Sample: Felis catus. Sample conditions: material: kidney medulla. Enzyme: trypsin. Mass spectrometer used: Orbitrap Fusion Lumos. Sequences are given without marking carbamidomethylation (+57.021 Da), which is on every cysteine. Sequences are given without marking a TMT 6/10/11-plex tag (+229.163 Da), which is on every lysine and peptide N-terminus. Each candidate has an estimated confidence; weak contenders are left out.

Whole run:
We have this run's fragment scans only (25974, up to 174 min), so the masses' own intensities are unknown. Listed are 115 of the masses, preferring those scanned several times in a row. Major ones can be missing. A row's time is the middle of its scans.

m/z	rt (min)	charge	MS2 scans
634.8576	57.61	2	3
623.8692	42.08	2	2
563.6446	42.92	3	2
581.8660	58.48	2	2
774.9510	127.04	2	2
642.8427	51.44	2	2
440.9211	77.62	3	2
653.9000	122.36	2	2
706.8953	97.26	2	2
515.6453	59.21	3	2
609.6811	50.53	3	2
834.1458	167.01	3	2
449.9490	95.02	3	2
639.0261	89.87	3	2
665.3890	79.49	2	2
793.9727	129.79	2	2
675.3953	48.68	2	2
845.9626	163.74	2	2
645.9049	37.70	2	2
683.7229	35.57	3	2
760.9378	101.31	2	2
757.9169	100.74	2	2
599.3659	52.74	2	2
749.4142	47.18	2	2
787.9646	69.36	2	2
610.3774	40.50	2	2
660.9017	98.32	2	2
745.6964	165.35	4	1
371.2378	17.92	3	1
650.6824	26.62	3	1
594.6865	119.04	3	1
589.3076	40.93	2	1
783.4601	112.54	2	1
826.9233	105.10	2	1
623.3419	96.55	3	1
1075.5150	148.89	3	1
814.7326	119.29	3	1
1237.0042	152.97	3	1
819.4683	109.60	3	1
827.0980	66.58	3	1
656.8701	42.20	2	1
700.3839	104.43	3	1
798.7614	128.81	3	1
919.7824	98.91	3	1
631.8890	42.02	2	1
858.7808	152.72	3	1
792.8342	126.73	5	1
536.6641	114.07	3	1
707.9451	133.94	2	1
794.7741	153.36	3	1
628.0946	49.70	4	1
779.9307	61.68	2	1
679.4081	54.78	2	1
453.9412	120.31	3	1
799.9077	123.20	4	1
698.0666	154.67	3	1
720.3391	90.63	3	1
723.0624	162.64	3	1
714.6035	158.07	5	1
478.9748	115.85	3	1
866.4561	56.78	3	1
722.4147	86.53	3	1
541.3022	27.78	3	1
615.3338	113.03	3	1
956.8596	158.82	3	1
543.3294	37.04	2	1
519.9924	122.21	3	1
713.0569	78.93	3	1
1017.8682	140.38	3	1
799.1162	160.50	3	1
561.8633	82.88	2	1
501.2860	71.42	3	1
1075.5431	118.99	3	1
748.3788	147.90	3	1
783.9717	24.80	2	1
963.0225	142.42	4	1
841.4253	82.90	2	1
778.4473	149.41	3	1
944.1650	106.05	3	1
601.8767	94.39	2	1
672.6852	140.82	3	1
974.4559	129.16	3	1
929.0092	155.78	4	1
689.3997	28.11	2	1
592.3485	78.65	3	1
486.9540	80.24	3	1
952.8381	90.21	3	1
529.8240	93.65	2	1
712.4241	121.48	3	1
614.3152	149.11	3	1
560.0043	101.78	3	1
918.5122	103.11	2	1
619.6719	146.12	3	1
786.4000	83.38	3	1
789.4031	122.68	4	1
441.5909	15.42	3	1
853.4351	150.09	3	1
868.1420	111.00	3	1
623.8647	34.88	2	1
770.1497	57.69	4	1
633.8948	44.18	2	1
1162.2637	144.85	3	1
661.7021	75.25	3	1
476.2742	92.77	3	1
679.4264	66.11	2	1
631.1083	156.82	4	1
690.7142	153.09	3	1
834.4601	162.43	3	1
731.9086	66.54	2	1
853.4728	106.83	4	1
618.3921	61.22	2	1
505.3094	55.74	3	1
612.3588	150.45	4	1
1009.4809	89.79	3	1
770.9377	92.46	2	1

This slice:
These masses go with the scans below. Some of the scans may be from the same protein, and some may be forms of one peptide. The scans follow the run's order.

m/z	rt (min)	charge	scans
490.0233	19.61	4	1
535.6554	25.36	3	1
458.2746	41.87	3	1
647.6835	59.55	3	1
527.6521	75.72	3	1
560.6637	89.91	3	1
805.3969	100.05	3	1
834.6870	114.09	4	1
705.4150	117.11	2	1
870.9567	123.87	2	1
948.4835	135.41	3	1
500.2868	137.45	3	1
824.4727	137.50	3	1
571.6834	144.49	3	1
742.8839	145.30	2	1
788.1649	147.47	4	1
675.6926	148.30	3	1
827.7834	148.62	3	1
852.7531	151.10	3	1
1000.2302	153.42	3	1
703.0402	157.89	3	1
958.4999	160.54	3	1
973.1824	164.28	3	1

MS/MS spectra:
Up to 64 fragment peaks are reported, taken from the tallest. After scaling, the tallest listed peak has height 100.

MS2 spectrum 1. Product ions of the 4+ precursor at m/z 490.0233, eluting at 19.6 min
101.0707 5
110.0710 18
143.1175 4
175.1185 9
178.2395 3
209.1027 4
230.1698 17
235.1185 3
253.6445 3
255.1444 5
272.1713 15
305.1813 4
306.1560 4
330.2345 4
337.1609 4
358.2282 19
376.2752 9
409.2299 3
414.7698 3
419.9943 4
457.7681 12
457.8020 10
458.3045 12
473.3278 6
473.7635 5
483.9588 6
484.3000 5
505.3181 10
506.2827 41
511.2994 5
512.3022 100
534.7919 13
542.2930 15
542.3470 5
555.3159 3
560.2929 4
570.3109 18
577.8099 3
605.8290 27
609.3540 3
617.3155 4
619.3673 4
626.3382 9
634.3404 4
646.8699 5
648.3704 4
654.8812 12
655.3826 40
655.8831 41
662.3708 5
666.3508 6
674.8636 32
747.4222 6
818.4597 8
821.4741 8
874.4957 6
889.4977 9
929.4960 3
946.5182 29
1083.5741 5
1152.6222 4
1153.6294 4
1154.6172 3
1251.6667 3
Peak annotations: immonium Q (101.07) | immonium H (110.07) | y1 (175.12) | AH internal (209.10) | cleaved tag (230.17) | PH internal (235.12) | y4++ (253.64) | y2-NH3 (255.14) | y2 (272.17) | PAH internal (306.16) | a2 (330.23) | AHGA internal (337.16) | b2 (358.23) | y3 (409.23) | y9++ (473.76) | y4 (506.28) | b4 (512.30) | b10++ (534.79) | y10++ (542.29) | b11++ (570.31) | y11++ (577.81) | b12++ (605.83) | b5 (609.35) | y5-NH3 (617.32) | y12++ (626.34) | y5 (634.34) | b13++ (662.37) | y13-NH3++ (666.35) | y13++ (674.86) | y6 (747.42) | y7 (818.46) | b8 (874.50) | y8 (889.50) | y9-NH3 (929.50) | y9 (946.52) | y10 (1083.57) | y11 (1154.62) | y12 (1251.67)
Ranked matches:
- GAPGPPPAHGAALQPHPR | 99%
Source protein: LIM zinc-binding domain-containing protein (TRIP6, A0ABI7W8S2)

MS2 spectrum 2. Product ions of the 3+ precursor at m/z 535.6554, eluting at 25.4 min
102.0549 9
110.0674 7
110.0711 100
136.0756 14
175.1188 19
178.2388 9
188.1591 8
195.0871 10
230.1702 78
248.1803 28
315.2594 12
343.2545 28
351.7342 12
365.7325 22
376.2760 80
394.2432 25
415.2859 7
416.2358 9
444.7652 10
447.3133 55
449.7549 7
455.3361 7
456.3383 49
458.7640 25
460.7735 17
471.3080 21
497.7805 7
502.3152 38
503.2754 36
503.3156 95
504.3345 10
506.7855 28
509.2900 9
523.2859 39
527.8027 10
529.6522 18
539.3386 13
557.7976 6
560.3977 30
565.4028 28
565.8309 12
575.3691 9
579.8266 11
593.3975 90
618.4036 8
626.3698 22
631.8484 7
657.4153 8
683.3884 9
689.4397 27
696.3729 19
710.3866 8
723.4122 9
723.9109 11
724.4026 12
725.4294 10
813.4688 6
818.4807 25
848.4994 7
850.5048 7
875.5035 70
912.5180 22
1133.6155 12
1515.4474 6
Peak annotations: immonium E (102.05) | immonium H (110.07) | HG internal (195.09) | cleaved tag (230.17) | a1 (315.26) | b1 (343.25) | b4++ (365.73) | y1 (376.28) | b5++ (394.24) | y2 (447.31) | b6-H2O++ (449.75) | b2 (456.34) | b6++ (458.76) | y7-H2O++ (497.78) | y7++ (506.79) | b7++ (523.29) | prec-H2O+++ (529.65) | y3 (560.40) | a3 (565.40) | b8++ (579.83) | b3 (593.40) | y4 (689.44) | y5 (818.48) | y6 (875.50)
Ranked matches:
- ILHHGEELAK | 99%
Source protein: PH domain-containing protein (AFAP1L2, A0ABI7W349)

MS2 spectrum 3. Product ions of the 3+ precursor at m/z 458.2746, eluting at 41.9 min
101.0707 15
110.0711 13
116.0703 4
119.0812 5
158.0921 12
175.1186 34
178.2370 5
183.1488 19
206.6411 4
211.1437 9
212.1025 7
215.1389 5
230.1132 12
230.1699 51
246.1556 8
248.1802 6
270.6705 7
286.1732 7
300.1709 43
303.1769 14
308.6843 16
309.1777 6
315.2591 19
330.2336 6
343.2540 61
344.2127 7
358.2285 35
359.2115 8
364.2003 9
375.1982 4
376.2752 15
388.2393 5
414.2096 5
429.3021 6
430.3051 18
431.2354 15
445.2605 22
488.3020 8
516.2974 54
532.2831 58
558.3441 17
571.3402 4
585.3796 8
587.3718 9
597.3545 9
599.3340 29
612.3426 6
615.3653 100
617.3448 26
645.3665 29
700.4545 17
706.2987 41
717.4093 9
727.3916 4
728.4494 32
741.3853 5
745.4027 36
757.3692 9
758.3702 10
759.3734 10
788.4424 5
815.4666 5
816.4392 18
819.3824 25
Peak annotations: immonium Q (101.07) | y1-NH3 (158.09) | y1 (175.12) | cleaved tag (230.17) | y2 (246.16) | y3 (303.18) | a1 (330.23) | b1 (358.23) | y4-NH3 (414.21) | a2 (429.30) | y4 (431.24) | y5 (532.28) | b3 (558.34) | a4 (587.37) | b4-H2O (597.35) | b4 (615.37) | y6 (645.37) | a5 (700.45) | b5 (728.45) | y8 (815.47)
Ranked matches:
- QVTGIITQGAR | 99%
Source protein: Milk fat globule EGF and factor V/VIII domain containing (MFGE8, A0ABI7YUF9)

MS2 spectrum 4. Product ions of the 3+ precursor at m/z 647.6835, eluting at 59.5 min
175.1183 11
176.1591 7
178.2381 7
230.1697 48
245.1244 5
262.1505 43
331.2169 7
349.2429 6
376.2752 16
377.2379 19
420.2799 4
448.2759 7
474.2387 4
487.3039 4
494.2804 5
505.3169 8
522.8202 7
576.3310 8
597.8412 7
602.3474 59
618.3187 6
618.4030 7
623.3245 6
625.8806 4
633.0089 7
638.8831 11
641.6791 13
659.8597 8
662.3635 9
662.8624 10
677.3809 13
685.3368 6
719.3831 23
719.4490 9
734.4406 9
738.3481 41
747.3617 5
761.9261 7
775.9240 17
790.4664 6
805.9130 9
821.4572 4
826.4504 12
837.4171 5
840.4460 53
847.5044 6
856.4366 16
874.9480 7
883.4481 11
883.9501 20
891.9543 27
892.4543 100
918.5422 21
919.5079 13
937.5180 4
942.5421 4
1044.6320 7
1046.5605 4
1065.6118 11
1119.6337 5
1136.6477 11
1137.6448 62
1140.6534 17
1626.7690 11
Peak annotations: y1 (175.12) | cleaved tag (230.17) | y2-NH3 (245.12) | y2 (262.15) | b1 (331.22) | b2 (494.28) | b6++ (597.84) | y8++ (602.35) | y5 (618.32) | b3 (623.32) | prec-H2O+++ (641.68) | y9++ (659.86) | b7++ (662.36) | b7++ M+1 (662.86) | b8++ (719.38) | b4 (738.35) | y6 (747.36) | b9++ (775.92) | y11++ (805.91) | b5 (837.42) | b10++ (840.45)
Ranked matches:
- TYEDVKENLESR | 99%
Source protein: Sulfurtransferase (A0ABI7XSB2)

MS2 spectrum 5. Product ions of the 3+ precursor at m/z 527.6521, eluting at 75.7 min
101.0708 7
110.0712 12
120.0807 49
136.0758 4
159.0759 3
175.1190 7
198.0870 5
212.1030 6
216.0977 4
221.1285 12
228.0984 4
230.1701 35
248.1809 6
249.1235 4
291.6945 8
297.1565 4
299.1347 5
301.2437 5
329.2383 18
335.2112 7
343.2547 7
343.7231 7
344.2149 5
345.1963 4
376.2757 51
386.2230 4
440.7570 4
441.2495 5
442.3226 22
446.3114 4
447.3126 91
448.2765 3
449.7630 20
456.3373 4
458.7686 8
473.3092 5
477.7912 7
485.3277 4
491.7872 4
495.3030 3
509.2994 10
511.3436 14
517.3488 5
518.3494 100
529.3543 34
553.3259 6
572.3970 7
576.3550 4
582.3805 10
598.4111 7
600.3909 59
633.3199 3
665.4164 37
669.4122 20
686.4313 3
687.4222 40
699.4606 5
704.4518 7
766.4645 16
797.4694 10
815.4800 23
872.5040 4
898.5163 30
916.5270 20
Peak annotations: immonium Q (101.07) | immonium F (120.08) | SA internal (159.08) | SQ-H2O internal (198.09) | SQ internal (216.10) | TF-CO internal (221.13) | cleaved tag (230.17) | TF internal (249.12) | a1 (301.24) | b1 (329.24) | y1 (376.28) | b2 (442.32) | y2 (447.31) | b3-H2O (511.34) | y3 (518.35) | b3 (529.35) | a4 (572.40) | b4-H2O (582.38) | b4 (600.39) | y4 (665.42) | b5-H2O (669.41) | b5 (687.42) | y5 (766.46) | b6-H2O (797.47) | b6 (815.48) | b7-H2O (898.52) | b7 (916.53)
Ranked matches:
- VISASQTFAAK | 99%
Source protein: Phospholipid/glycerol acyltransferase domain-containing protein (AGPAT5, A0ABI7VVJ4)

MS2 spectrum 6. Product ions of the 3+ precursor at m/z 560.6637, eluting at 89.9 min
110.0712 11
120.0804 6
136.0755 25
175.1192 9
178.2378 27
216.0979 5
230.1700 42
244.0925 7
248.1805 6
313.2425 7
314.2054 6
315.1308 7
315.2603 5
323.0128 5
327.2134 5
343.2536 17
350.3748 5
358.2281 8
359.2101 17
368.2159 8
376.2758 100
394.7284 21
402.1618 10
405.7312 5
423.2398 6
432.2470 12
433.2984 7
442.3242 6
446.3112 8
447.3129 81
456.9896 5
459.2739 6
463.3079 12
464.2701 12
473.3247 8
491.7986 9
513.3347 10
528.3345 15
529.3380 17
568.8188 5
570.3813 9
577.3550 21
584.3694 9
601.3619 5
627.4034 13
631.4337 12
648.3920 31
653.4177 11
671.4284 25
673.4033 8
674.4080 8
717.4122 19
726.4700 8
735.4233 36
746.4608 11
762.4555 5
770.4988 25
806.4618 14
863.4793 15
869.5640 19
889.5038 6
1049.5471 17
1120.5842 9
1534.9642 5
Peak annotations: immonium Y (136.08) | SAG internal (216.10) | cleaved tag (230.17) | GAD internal (244.09) | AGAD internal (315.13) | y1 (376.28) | y2 (447.31) | b2 (464.27) | b3 (577.36) | y4 (631.43) | b4 (648.39) | b5-H2O (717.41) | b5 (735.42) | y5 (746.46) | b6 (806.46) | b7 (863.48) | b9 (1049.55) | b10 (1120.58)
Ranked matches:
- AYIASAGADALAK | 99%
Source protein: Striatin N-terminal domain-containing protein (STRN3, A0ABI7Z6W1)

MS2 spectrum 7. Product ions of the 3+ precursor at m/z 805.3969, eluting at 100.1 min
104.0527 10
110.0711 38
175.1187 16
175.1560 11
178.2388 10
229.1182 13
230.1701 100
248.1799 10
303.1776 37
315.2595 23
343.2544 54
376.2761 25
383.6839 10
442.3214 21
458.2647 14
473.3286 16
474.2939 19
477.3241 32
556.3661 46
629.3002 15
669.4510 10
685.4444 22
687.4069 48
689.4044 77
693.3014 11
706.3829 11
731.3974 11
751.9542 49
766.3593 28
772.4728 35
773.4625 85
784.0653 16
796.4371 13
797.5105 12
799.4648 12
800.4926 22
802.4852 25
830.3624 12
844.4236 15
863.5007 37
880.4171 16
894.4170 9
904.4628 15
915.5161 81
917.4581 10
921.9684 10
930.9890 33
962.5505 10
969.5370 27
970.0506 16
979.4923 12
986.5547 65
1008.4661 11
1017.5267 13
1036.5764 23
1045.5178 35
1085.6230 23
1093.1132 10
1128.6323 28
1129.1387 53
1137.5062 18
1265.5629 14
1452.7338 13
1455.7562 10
Peak annotations: immonium M (104.05) | immonium H (110.07) | y1 (175.12) | cleaved tag (230.17) | y2 (303.18) | a1 (315.26) | b1 (343.25) | b2 (442.32) | b3 (556.37) | y5-CH4SO (629.30) | b4 (687.41) | y5 (693.30) | y6-CH4SO (766.36) | prec-CH4SO+++ (784.07) | b5 (800.49) | y6 (830.36) | y7-CH4SO (894.42) | b6 (915.52) | b7-NH3 (969.54) | b7 (986.55) | y8-CH4SO (1008.47) | b8 (1085.62) | y9-CH4SO (1137.51) | y10-CH4SO (1265.56)
Ranked matches:
- LVNMLDAVQENQHNM[+15.9949]EQR | 99%
Source protein: Caveolae associated protein 2 (CAVIN2, A0ABI7XUL2)

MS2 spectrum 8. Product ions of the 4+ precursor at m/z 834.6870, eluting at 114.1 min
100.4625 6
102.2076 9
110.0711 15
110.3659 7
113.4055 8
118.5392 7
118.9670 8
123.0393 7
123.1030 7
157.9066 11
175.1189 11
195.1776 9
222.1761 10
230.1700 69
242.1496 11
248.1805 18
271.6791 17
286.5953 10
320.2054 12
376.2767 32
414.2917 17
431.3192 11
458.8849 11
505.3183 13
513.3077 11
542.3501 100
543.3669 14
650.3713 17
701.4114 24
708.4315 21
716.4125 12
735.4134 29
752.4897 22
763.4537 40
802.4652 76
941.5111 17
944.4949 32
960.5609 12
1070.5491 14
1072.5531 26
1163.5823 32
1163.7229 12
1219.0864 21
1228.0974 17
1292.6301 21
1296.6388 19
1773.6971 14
Peak annotations: immonium H (110.07) | y1 (175.12) | cleaved tag (230.17) | LQ internal (242.15) | b2 (414.29) | b3 (542.35) | y5 (701.41) | b5 (752.49) | y14++ (941.51) | y8 (944.49) | y16++ (1070.55) | y9 (1072.55) | y18++ (1163.58) | y19-H2O++ (1219.09) | y19++ (1228.10) | y20++ (1292.63) | y11 (1296.64)
Ranked matches:
- ALQPLEEGEEEEKVSHQAGDNWLIR | 99%
Source protein: Major vault protein (MVP, A0ABI7ZBV4)

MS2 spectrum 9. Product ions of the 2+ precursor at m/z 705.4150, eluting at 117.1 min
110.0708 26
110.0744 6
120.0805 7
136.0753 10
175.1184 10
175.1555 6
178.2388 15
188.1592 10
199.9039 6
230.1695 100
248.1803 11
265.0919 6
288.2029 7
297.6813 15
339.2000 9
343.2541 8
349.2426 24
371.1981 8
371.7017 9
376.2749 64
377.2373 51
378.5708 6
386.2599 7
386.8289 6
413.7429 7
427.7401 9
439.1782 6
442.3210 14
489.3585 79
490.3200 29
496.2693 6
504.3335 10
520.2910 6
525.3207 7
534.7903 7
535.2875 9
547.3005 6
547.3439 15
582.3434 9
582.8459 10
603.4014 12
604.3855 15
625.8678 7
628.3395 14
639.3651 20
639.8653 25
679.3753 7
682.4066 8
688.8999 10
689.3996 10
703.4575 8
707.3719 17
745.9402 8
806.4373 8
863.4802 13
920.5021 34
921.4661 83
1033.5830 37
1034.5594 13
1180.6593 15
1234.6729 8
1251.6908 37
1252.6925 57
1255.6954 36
Peak annotations: immonium F (120.08) | cleaved tag (230.17) | a1 (349.24) | y1 (376.27) | b1 (377.24) | y2 (489.36) | b2 (490.32) | b3 (547.34) | y3 (604.39) | a4 (679.38) | y4 (703.46) | b4 (707.37) | b5 (806.44) | y5 (863.48) | y6 (920.50) | b6 (921.47) | y7 (1033.58) | b7 (1034.56)
Ranked matches:
- FLGCVDIK | 99%
Source protein: 26S proteasome non-ATPase regulatory subunit 13 (PSMD13, A0ABI7W4U7)

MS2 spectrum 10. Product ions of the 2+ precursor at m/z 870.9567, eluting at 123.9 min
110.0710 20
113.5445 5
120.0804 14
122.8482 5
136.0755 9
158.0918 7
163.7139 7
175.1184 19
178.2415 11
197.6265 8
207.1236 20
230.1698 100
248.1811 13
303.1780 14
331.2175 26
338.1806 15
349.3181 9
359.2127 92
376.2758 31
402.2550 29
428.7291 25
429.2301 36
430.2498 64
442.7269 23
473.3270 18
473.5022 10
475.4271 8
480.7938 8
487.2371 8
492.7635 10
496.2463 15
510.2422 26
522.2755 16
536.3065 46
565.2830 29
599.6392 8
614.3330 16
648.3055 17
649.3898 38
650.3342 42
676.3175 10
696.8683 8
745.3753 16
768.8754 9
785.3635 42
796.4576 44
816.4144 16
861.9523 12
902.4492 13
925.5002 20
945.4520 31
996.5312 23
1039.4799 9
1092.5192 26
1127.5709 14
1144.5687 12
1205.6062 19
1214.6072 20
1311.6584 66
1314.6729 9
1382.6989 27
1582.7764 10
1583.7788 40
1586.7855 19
Peak annotations: immonium F (120.08) | cleaved tag (230.17) | a1 (331.22) | b1 (359.21) | y1 (376.28) | a2 (402.26) | b2 (430.25) | y2 (536.31) | b4 (614.33) | y3 (649.39) | b5 (745.38) | y4 (796.46) | b6 (816.41) | prec-H2O++ (861.95) | y5 (925.50) | b7 (945.45) | y6 (996.53) | b8 (1092.52) | y7 (1127.57) | b9 (1205.61) | y8 (1214.61) | y9 (1311.66) | y10 (1382.70)
Ranked matches:
- EAPSMAEFLCK | 99%
Source protein: Phospholipid/glycerol acyltransferase domain-containing protein (AGPAT5, A0ABI7VVJ4)

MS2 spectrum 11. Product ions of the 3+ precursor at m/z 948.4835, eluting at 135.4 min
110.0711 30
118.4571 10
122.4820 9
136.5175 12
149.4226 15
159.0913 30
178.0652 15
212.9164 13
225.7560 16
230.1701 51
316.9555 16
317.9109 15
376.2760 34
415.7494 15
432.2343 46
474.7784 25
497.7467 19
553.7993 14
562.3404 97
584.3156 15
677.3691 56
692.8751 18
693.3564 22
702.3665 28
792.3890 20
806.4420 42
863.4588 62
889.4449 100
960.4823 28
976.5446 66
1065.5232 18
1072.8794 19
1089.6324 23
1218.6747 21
Peak annotations: -
Ranked matches: unidentified

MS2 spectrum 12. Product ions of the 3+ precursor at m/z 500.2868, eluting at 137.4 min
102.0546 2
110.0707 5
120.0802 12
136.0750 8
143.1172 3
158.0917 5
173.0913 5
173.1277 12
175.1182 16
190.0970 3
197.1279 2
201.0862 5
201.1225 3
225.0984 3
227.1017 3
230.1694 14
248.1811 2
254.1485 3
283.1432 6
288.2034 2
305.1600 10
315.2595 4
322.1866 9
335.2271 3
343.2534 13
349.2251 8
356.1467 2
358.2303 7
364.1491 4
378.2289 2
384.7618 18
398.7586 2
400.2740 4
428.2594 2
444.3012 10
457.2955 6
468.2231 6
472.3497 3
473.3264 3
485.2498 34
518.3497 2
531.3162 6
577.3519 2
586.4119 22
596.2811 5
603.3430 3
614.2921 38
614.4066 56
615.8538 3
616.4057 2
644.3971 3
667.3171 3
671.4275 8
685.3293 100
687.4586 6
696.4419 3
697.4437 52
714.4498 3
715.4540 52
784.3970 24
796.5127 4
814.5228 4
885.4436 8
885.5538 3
Peak annotations: immonium E (102.05) | immonium F (120.08) | immonium Y (136.08) | y1-NH3 (158.09) | AE-CO internal (173.09) | TV-CO internal (173.13) | y1 (175.12) | AE internal (201.09) | TV internal (201.12) | cleaved tag (230.17) | y2-NH3 (305.16) | a1 (315.26) | y2 (322.19) | b1 (343.25) | AEY internal (364.15) | b2 (444.30) | y3-NH3 (468.22) | a3 (473.33) | y3 (485.25) | a4 (586.41) | y4-H2O (596.28) | y4 (614.29) | b4 (614.41) | y5-H2O (667.32) | y5 (685.33) | a5 (687.46) | b5-H2O (697.44) | b5 (715.45) | y6 (784.40) | b6-H2O (796.51) | b6 (814.52) | y7 (885.44) | b7 (885.55)
Ranked matches:
- LTGLTVAEYFR | 99%
Source protein: ATP synthase subunit beta (ATP5F1B, A0ABI7XJT4)

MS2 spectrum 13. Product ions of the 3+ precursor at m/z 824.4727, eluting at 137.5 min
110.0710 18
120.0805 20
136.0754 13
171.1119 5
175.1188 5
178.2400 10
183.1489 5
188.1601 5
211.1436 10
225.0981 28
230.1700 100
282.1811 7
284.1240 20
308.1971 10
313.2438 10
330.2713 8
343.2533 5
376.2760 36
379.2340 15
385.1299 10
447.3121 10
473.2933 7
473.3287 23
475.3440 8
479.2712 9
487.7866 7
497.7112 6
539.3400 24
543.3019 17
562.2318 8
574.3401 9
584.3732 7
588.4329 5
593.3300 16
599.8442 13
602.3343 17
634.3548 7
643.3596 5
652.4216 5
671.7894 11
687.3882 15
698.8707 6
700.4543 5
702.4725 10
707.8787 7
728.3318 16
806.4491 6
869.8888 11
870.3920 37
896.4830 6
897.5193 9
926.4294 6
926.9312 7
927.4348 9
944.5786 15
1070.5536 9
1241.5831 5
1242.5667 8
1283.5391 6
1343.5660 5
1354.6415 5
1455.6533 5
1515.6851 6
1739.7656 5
Peak annotations: immonium H (110.07) | immonium F (120.08) | immonium Y (136.08) | cleaved tag (230.17) | b1 (343.25) | y1 (376.28) | y2 (473.33) | b6++ (479.27) | b7++ (543.30) | b8++ (599.84) | b9-H2O++ (634.35) | b9++ (643.36) | b10-H2O++ (698.87) | y4 (700.45) | b10++ (707.88) | y12-NH3++ (806.45) | y6 (944.58)
Ranked matches:
- LYLSHNQLSEIPFNLPK | 99%
Source protein: Asporin (ASPN, A0ABI7X2L0)

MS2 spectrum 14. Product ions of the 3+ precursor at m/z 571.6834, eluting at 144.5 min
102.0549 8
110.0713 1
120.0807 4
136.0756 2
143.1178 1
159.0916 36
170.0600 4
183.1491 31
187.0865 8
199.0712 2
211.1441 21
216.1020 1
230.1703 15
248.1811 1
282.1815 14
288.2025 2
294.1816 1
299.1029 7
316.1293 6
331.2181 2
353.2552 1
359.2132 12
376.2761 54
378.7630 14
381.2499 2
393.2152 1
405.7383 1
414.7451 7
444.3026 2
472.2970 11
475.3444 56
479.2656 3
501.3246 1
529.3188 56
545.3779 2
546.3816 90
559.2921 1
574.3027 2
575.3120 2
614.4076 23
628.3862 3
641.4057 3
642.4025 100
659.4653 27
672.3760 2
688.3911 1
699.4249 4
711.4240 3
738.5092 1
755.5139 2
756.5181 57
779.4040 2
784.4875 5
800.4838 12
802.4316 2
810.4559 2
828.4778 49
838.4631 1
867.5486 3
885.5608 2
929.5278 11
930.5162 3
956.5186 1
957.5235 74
Peak annotations: immonium E (102.05) | immonium W (159.09) | PL-CO internal (183.15) | PL internal (211.14) | cleaved tag (230.17) | PLA internal (282.18) | WE internal (316.13) | a1 (331.22) | b1 (359.21) | y1 (376.28) | y5++ (378.76) | PLAV internal (381.25) | a2 (444.30) | b2 (472.30) | y2 (475.34) | a3 (501.32) | b3 (529.32) | y3 (546.38) | a4 (614.41) | b4 (642.40) | y4 (659.47) | y5 (756.52) | a5 (800.48) | b5 (828.48) | y6-H2O (867.55) | y6 (885.56) | a6 (929.53) | b6 (957.52)
Ranked matches:
- ELGIWEPLAVK | 99%
Source protein: T-complex protein 1 subunit gamma (CCT3, A0ABI7XF76)

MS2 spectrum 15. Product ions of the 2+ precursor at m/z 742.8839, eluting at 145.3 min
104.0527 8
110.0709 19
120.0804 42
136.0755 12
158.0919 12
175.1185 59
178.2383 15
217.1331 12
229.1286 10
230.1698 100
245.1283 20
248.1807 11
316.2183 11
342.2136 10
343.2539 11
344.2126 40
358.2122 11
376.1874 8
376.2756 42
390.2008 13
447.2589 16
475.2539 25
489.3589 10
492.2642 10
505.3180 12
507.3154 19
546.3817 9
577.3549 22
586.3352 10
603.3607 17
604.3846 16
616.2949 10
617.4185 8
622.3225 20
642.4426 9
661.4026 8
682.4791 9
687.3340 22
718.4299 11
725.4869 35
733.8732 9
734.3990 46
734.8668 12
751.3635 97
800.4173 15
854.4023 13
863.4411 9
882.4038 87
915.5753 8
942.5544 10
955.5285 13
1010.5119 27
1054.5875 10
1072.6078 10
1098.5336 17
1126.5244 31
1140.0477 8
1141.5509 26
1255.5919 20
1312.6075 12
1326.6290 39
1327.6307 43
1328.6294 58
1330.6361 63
Peak annotations: immonium M (104.05) | immonium F (120.08) | y1-NH3 (158.09) | y1 (175.12) | PF-CO internal (217.13) | y2-NH3 (229.13) | cleaved tag (230.17) | PF internal (245.13) | a1 (316.22) | y3-NH3 (342.21) | b1 (344.21) | PFL internal (358.21) | a2 (447.26) | b2 (475.25) | y5-NH3 (586.34) | y5 (603.36) | b3 (622.32) | prec-H2O++ (733.87) | y6 (734.40) | b4 (751.36) | y7 (863.44) | b5 (882.40) | y8 (1010.51) | a7 (1098.53) | b7 (1126.52) | y9 (1141.55)
Ranked matches:
- NMFEMPFLAR | 99%
Source protein: Milk fat globule EGF and factor V/VIII domain containing (MFGE8, A0ABI7YUF9)

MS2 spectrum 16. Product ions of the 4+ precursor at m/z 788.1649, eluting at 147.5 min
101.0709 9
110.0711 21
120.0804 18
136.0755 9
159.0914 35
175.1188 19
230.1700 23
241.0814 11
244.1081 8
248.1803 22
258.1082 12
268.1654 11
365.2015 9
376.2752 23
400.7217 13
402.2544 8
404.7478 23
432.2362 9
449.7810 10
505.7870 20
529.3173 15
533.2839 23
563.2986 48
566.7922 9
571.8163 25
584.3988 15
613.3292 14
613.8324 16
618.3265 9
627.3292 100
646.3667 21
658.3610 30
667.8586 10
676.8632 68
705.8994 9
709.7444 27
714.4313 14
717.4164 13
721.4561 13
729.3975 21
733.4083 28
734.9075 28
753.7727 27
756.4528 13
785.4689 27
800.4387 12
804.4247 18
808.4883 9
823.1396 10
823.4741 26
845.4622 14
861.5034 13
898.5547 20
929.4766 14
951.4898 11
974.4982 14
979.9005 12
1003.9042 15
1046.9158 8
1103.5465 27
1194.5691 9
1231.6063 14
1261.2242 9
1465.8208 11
Peak annotations: immonium Q (101.07) | immonium H (110.07) | immonium W (159.09) | y1 (175.12) | cleaved tag (230.17) | GW internal (244.11) | QE internal (258.11) | PLG internal (268.17) | b5++ (404.75) | y3 (432.24) | b7++ (505.79) | y4 (533.28) | b8++ (563.30) | b3 (584.40) | b9-H2O++ (618.33) | b9++ (627.33) | y5 (646.37) | b10-H2O++ (667.86) | b10++ (676.86) | b4 (721.46) | b11++ (733.41) | b5 (808.49) | y7 (845.46) | y8 (974.50) | y9 (1103.55) | y10 (1231.61)
Ranked matches:
- LQIHSMADQVLPLGWQEEQAITWAR | 99%
Source protein: Amine oxidase (AOC1, A0ABI7XRB1)

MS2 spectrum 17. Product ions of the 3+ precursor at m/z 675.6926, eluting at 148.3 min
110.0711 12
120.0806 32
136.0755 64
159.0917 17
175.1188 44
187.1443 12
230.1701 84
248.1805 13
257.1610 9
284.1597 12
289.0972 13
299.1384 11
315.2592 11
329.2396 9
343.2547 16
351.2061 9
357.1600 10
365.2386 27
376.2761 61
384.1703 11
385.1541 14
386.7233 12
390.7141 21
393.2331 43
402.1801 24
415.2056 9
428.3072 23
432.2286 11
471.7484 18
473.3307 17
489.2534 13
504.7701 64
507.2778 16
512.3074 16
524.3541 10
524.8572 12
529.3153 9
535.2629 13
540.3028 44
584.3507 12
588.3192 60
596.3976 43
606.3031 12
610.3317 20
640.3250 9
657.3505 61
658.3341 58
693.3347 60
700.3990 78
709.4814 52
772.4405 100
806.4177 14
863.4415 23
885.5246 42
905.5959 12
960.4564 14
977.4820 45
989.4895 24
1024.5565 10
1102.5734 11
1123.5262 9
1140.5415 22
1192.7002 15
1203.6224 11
Peak annotations: immonium Y (136.08) | y1 (175.12) | cleaved tag (230.17) | b2 (432.23) | b3 (489.25) | y4 (535.26) | b4 (588.32) | y5 (606.30) | y6 (693.33) | b6 (772.44) | y7 (806.42) | y8 (863.44) | b7 (885.52) | y9-NH3 (960.46) | y9 (977.48) | y10-NH3 (1123.53) | y10 (1140.54)
Ranked matches:
- SDGVLALYNGLSASLCR | 99%
Source protein: Large ribosomal subunit protein bL12 oligomerization domain-containing protein (MRPL12, A0ABI7ZN58)

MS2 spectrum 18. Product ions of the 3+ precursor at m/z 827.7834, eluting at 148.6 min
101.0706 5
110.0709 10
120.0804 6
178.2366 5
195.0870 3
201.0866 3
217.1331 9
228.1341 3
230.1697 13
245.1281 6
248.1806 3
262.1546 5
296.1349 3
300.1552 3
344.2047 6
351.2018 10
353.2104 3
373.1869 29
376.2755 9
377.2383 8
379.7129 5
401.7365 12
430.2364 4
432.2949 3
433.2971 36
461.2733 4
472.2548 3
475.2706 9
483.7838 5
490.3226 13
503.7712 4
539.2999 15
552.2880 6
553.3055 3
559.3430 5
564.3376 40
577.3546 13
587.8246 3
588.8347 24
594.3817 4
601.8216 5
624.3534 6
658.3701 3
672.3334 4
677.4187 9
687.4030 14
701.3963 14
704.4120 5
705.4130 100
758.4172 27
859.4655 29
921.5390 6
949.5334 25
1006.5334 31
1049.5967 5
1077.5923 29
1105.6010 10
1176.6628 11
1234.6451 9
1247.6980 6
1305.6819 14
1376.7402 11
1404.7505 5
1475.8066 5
Peak annotations: immonium Q (101.07) | immonium H (110.07) | immonium F (120.08) | GH internal (195.09) | AE internal (201.09) | PF-CO internal (217.13) | QV internal (228.13) | cleaved tag (230.17) | PF internal (245.13) | TGH internal (296.13) | VAE internal (300.16) | y4++ (351.20) | QPF internal (373.19) | y1 (376.28) | b1 (377.24) | y5++ (379.71) | y6++ (430.24) | y2 (433.30) | PFQV internal (472.25) | b2 (490.32) | y7++ (503.77) | y8++ (553.31) | b3-H2O (559.34) | y3 (564.34) | b3 (577.35) | PFQVAE internal (672.33) | a4 (677.42) | b4-H2O (687.40) | y4 (701.40) | b4 (705.41) | y5 (758.42) | y6 (859.47) | a6 (921.54) | b6 (949.53) | y7 (1006.53) | a7 (1049.60) | b7 (1077.59) | y8 (1105.60) | b8 (1176.66) | y9 (1234.65) | b9 (1247.70) | y10 (1305.68) | b10 (1376.74) | y11 (1404.75) | b11 (1475.81)
Ranked matches:
- FLSQPFQVAEVFTGHMGK | 99%
Source protein: ATP synthase subunit beta (ATP5F1B, A0ABI7XJT4)

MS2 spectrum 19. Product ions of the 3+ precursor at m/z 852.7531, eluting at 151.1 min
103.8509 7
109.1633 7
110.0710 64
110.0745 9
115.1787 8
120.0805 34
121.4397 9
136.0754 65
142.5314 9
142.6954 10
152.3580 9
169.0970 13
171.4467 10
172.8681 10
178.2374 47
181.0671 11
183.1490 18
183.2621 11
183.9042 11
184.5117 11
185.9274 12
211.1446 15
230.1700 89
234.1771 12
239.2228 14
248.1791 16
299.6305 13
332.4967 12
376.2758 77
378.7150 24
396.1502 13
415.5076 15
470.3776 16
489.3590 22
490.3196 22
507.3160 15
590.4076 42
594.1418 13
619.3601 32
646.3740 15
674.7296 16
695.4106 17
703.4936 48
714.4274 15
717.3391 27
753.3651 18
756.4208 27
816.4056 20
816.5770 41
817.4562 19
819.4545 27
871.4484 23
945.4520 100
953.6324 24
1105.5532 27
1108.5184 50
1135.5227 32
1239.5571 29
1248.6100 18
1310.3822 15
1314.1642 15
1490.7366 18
Peak annotations: immonium H (110.07) | immonium F (120.08) | immonium Y (136.08) | cleaved tag (230.17) | y1 (376.28) | y4++ (378.72) | y2 (490.32) | y3 (619.36) | b4 (717.34) | y4 (756.42) | b5 (816.41) | y5 (871.45) | b6 (945.45) | y7 (1105.55) | b7 (1108.52) | b8 (1239.56)
Ranked matches:
- WGDEVEYMLVSFDHENK | 99%
Source protein: Glutamate--cysteine ligase (GCLC, A0ABI7ZAQ6)

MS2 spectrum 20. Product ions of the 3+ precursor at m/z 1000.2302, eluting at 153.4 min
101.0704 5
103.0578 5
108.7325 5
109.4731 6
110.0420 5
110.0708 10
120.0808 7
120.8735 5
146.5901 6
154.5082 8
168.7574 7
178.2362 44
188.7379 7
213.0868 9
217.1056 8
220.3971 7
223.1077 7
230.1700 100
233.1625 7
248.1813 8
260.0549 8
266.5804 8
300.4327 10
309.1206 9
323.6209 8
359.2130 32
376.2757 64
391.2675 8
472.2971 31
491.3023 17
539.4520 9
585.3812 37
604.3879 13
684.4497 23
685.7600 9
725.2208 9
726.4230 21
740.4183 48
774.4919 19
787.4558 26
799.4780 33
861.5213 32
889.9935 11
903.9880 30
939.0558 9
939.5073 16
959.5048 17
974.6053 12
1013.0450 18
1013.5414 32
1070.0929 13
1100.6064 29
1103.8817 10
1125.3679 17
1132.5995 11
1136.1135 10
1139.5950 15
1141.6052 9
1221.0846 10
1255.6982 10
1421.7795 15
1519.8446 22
Peak annotations: immonium F (120.08) | cleaved tag (230.17) | b1 (359.21) | y1 (376.28) | b2 (472.30) | y2 (491.30) | b3 (585.38) | y3 (604.39) | b4 (684.45) | b8++ (740.42) | y5 (774.49) | b5 (799.48) | y6 (861.52) | b11++ (903.99) | y13++ (939.06) | b12++ (939.51) | b6 (959.50) | y7 (974.61) | b13++ (1013.05) | b13++ M+1 (1013.54) | y15++ (1100.61) | b16-H2O++ (1132.60) | b16++ (1141.61) | y12 (1519.84)
Ranked matches:
- ELLVDCYKPTEAFISGLLDK | 99%
Source protein: Protein phosphatase 1 regulatory subunit 14 (PPP1R14B, A0ABI8ANP7)

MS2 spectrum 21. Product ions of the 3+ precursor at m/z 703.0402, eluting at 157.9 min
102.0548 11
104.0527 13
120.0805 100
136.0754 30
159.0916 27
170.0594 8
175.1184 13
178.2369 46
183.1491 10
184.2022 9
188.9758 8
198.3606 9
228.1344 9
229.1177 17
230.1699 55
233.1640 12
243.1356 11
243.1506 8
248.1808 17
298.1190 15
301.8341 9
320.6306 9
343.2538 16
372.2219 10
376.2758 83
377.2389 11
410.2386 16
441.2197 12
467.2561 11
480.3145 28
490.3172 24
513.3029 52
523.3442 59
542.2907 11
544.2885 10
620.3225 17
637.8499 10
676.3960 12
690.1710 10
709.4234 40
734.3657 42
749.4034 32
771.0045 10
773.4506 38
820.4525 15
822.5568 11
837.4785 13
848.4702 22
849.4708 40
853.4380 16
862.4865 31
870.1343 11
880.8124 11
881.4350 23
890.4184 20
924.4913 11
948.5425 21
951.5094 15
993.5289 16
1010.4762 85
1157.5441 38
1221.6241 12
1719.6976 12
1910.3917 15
Peak annotations: immonium E (102.05) | immonium F (120.08) | immonium W (159.09) | cleaved tag (230.17) | y1 (376.28) | b1 (377.24) | y2 (523.34) | b3 (620.32) | y3 (709.42) | b4 (734.37) | y4-NH3 (820.45) | y4 (837.48) | a5 (853.44) | b5 (881.44) | b6 (1010.48) | b7 (1157.54)
Ranked matches:
- FQDNFEFIQWFK | 99%
Source protein: Calponin-homology (CH) domain-containing protein (MAPRE3, A0ABI7XG98)

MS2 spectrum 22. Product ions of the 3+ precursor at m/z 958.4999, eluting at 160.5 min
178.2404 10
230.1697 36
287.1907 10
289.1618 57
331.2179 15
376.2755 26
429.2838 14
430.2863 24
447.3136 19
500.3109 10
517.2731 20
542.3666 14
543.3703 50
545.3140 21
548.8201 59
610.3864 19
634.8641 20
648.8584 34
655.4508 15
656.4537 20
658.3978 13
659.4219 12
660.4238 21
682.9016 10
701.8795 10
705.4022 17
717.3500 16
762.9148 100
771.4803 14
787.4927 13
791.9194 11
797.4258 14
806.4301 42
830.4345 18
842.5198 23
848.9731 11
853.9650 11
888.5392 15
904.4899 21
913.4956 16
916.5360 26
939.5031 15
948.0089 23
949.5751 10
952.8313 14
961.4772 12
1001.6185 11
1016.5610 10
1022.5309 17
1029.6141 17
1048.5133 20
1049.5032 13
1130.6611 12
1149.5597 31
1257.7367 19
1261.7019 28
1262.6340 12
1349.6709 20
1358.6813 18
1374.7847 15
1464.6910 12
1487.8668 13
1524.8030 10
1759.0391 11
Peak annotations: cleaved tag (230.17) | b1 (287.19) | y3 (289.16) | y5 (517.27) | b9++ (548.82) | b4-NH3 (610.39) | b11++ (648.86) | b12++ (705.40) | y7 (717.35) | b13++ (762.91) | b14-H2O++ (797.43) | b14++ (806.43) | y8 (830.43) | b15-H2O++ (853.97) | b16-H2O++ (904.49) | b16++ (913.50) | b17-H2O++ (948.01) | prec-NH3+++ (952.83) | y9 (961.48) | b18++ (1022.53) | y10 (1048.51) | y11 (1149.56) | y12 (1262.63) | y13 (1349.67) | y14 (1464.69)
Ranked matches:
- GALRPGSLDAEIDSLTSMLAELDGGR | 99%
Source protein: LIM zinc-binding domain-containing protein (TRIP6, A0ABI7W8S2)

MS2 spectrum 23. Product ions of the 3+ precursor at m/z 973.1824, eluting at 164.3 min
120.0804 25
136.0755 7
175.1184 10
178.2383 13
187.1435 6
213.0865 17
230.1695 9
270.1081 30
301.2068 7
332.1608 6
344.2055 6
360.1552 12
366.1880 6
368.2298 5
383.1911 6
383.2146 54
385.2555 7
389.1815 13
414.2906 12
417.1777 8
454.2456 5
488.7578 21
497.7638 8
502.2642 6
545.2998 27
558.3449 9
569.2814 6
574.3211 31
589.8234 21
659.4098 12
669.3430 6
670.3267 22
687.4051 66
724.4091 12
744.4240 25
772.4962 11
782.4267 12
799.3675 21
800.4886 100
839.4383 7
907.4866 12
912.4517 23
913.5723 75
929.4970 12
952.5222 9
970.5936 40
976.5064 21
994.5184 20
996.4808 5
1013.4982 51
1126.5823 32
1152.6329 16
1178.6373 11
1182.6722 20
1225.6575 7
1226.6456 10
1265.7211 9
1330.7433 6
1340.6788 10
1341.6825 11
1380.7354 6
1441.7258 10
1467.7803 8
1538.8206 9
Peak annotations: immonium F (120.08) | y1 (175.12) | PD internal (213.09) | cleaved tag (230.17) | GPD internal (270.11) | b1 (301.21) | PDF internal (360.16) | y3-NH3 (366.19) | LGPD internal (383.19) | y3 (383.21) | b2 (414.29) | GPDF internal (417.18) | y5 (569.28) | b3 (574.32) | a4 (659.41) | y6 (670.33) | b4 (687.41) | a5 (772.50) | y7 (799.37) | b5 (800.49) | y8 (912.45) | b6 (913.57) | b7 (970.59) | y9-NH3 (996.48) | y9 (1013.50) | y10 (1126.58) | b9 (1182.67) | y11 (1225.66) | y12 (1340.68) | y12 M+1 (1341.68) | y13 (1441.73)
Ranked matches:
- ALCLLLGPDFFTDVITIETADHAR | 99%
Source protein: Major vault protein (MVP, A0ABI7ZBV4)

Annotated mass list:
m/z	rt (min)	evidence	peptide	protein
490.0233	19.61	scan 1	GAPGPPPAHGAALQPHPR	TRIP6
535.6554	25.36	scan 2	ILHHGEELAK	AFAP1L2
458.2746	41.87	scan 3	QVTGIITQGAR	MFGE8
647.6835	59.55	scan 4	TYEDVKENLESR	Sulfurtransferase (A0ABI7XSB2)
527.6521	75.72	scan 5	VISASQTFAAK	AGPAT5
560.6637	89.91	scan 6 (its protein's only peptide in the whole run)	AYIASAGADALAK	STRN3 (rests on one peptide)
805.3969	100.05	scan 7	LVNMLDAVQENQHNM[+15.9949]EQR	CAVIN2
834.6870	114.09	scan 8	ALQPLEEGEEEEKVSHQAGDNWLIR	MVP
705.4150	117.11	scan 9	FLGCVDIK	PSMD13
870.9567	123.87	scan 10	EAPSMAEFLCK	AGPAT5
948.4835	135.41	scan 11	no label	-
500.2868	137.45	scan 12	LTGLTVAEYFR	ATP5F1B
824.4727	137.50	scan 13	LYLSHNQLSEIPFNLPK	ASPN
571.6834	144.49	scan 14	ELGIWEPLAVK	CCT3
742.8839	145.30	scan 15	NMFEMPFLAR	MFGE8
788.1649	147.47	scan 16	LQIHSMADQVLPLGWQEEQAITWAR	AOC1
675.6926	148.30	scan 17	SDGVLALYNGLSASLCR	MRPL12
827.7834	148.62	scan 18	FLSQPFQVAEVFTGHMGK	ATP5F1B
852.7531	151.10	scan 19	WGDEVEYMLVSFDHENK	GCLC
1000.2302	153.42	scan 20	ELLVDCYKPTEAFISGLLDK	PPP1R14B
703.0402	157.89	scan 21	FQDNFEFIQWFK	MAPRE3
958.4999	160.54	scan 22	GALRPGSLDAEIDSLTSMLAELDGGR	TRIP6
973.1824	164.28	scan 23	ALCLLLGPDFFTDVITIETADHAR	MVP

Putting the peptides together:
- Scans 1 and 22: 2 peptides of LIM zinc-binding domain-containing protein (TRIP6, A0ABI7W8S2). These scans cover residues 26-43 and 86-111 of its 470 residues.
- Scans 3 and 15: 2 peptides of Milk fat globule EGF and factor V/VIII domain containing (MFGE8, A0ABI7YUF9). These scans cover residues 333-343 and 391-400 of its 422 residues.
- Scans 5 and 10: 2 peptides of Phospholipid/glycerol acyltransferase domain-containing protein (AGPAT5, A0ABI7VVJ4). These scans cover residues 184-194 and 244-254 of its 426 residues.
- Scans 8 and 23: 2 peptides of Major vault protein (MVP, A0ABI7ZBV4). These scans cover residues 336-360 and 513-536 of its 890 residues.
- Scans 12 and 18: 2 peptides of ATP synthase subunit beta (ATP5F1B, A0ABI7XJT4). These scans cover residues 284-294 and 463-480 of its 528 residues.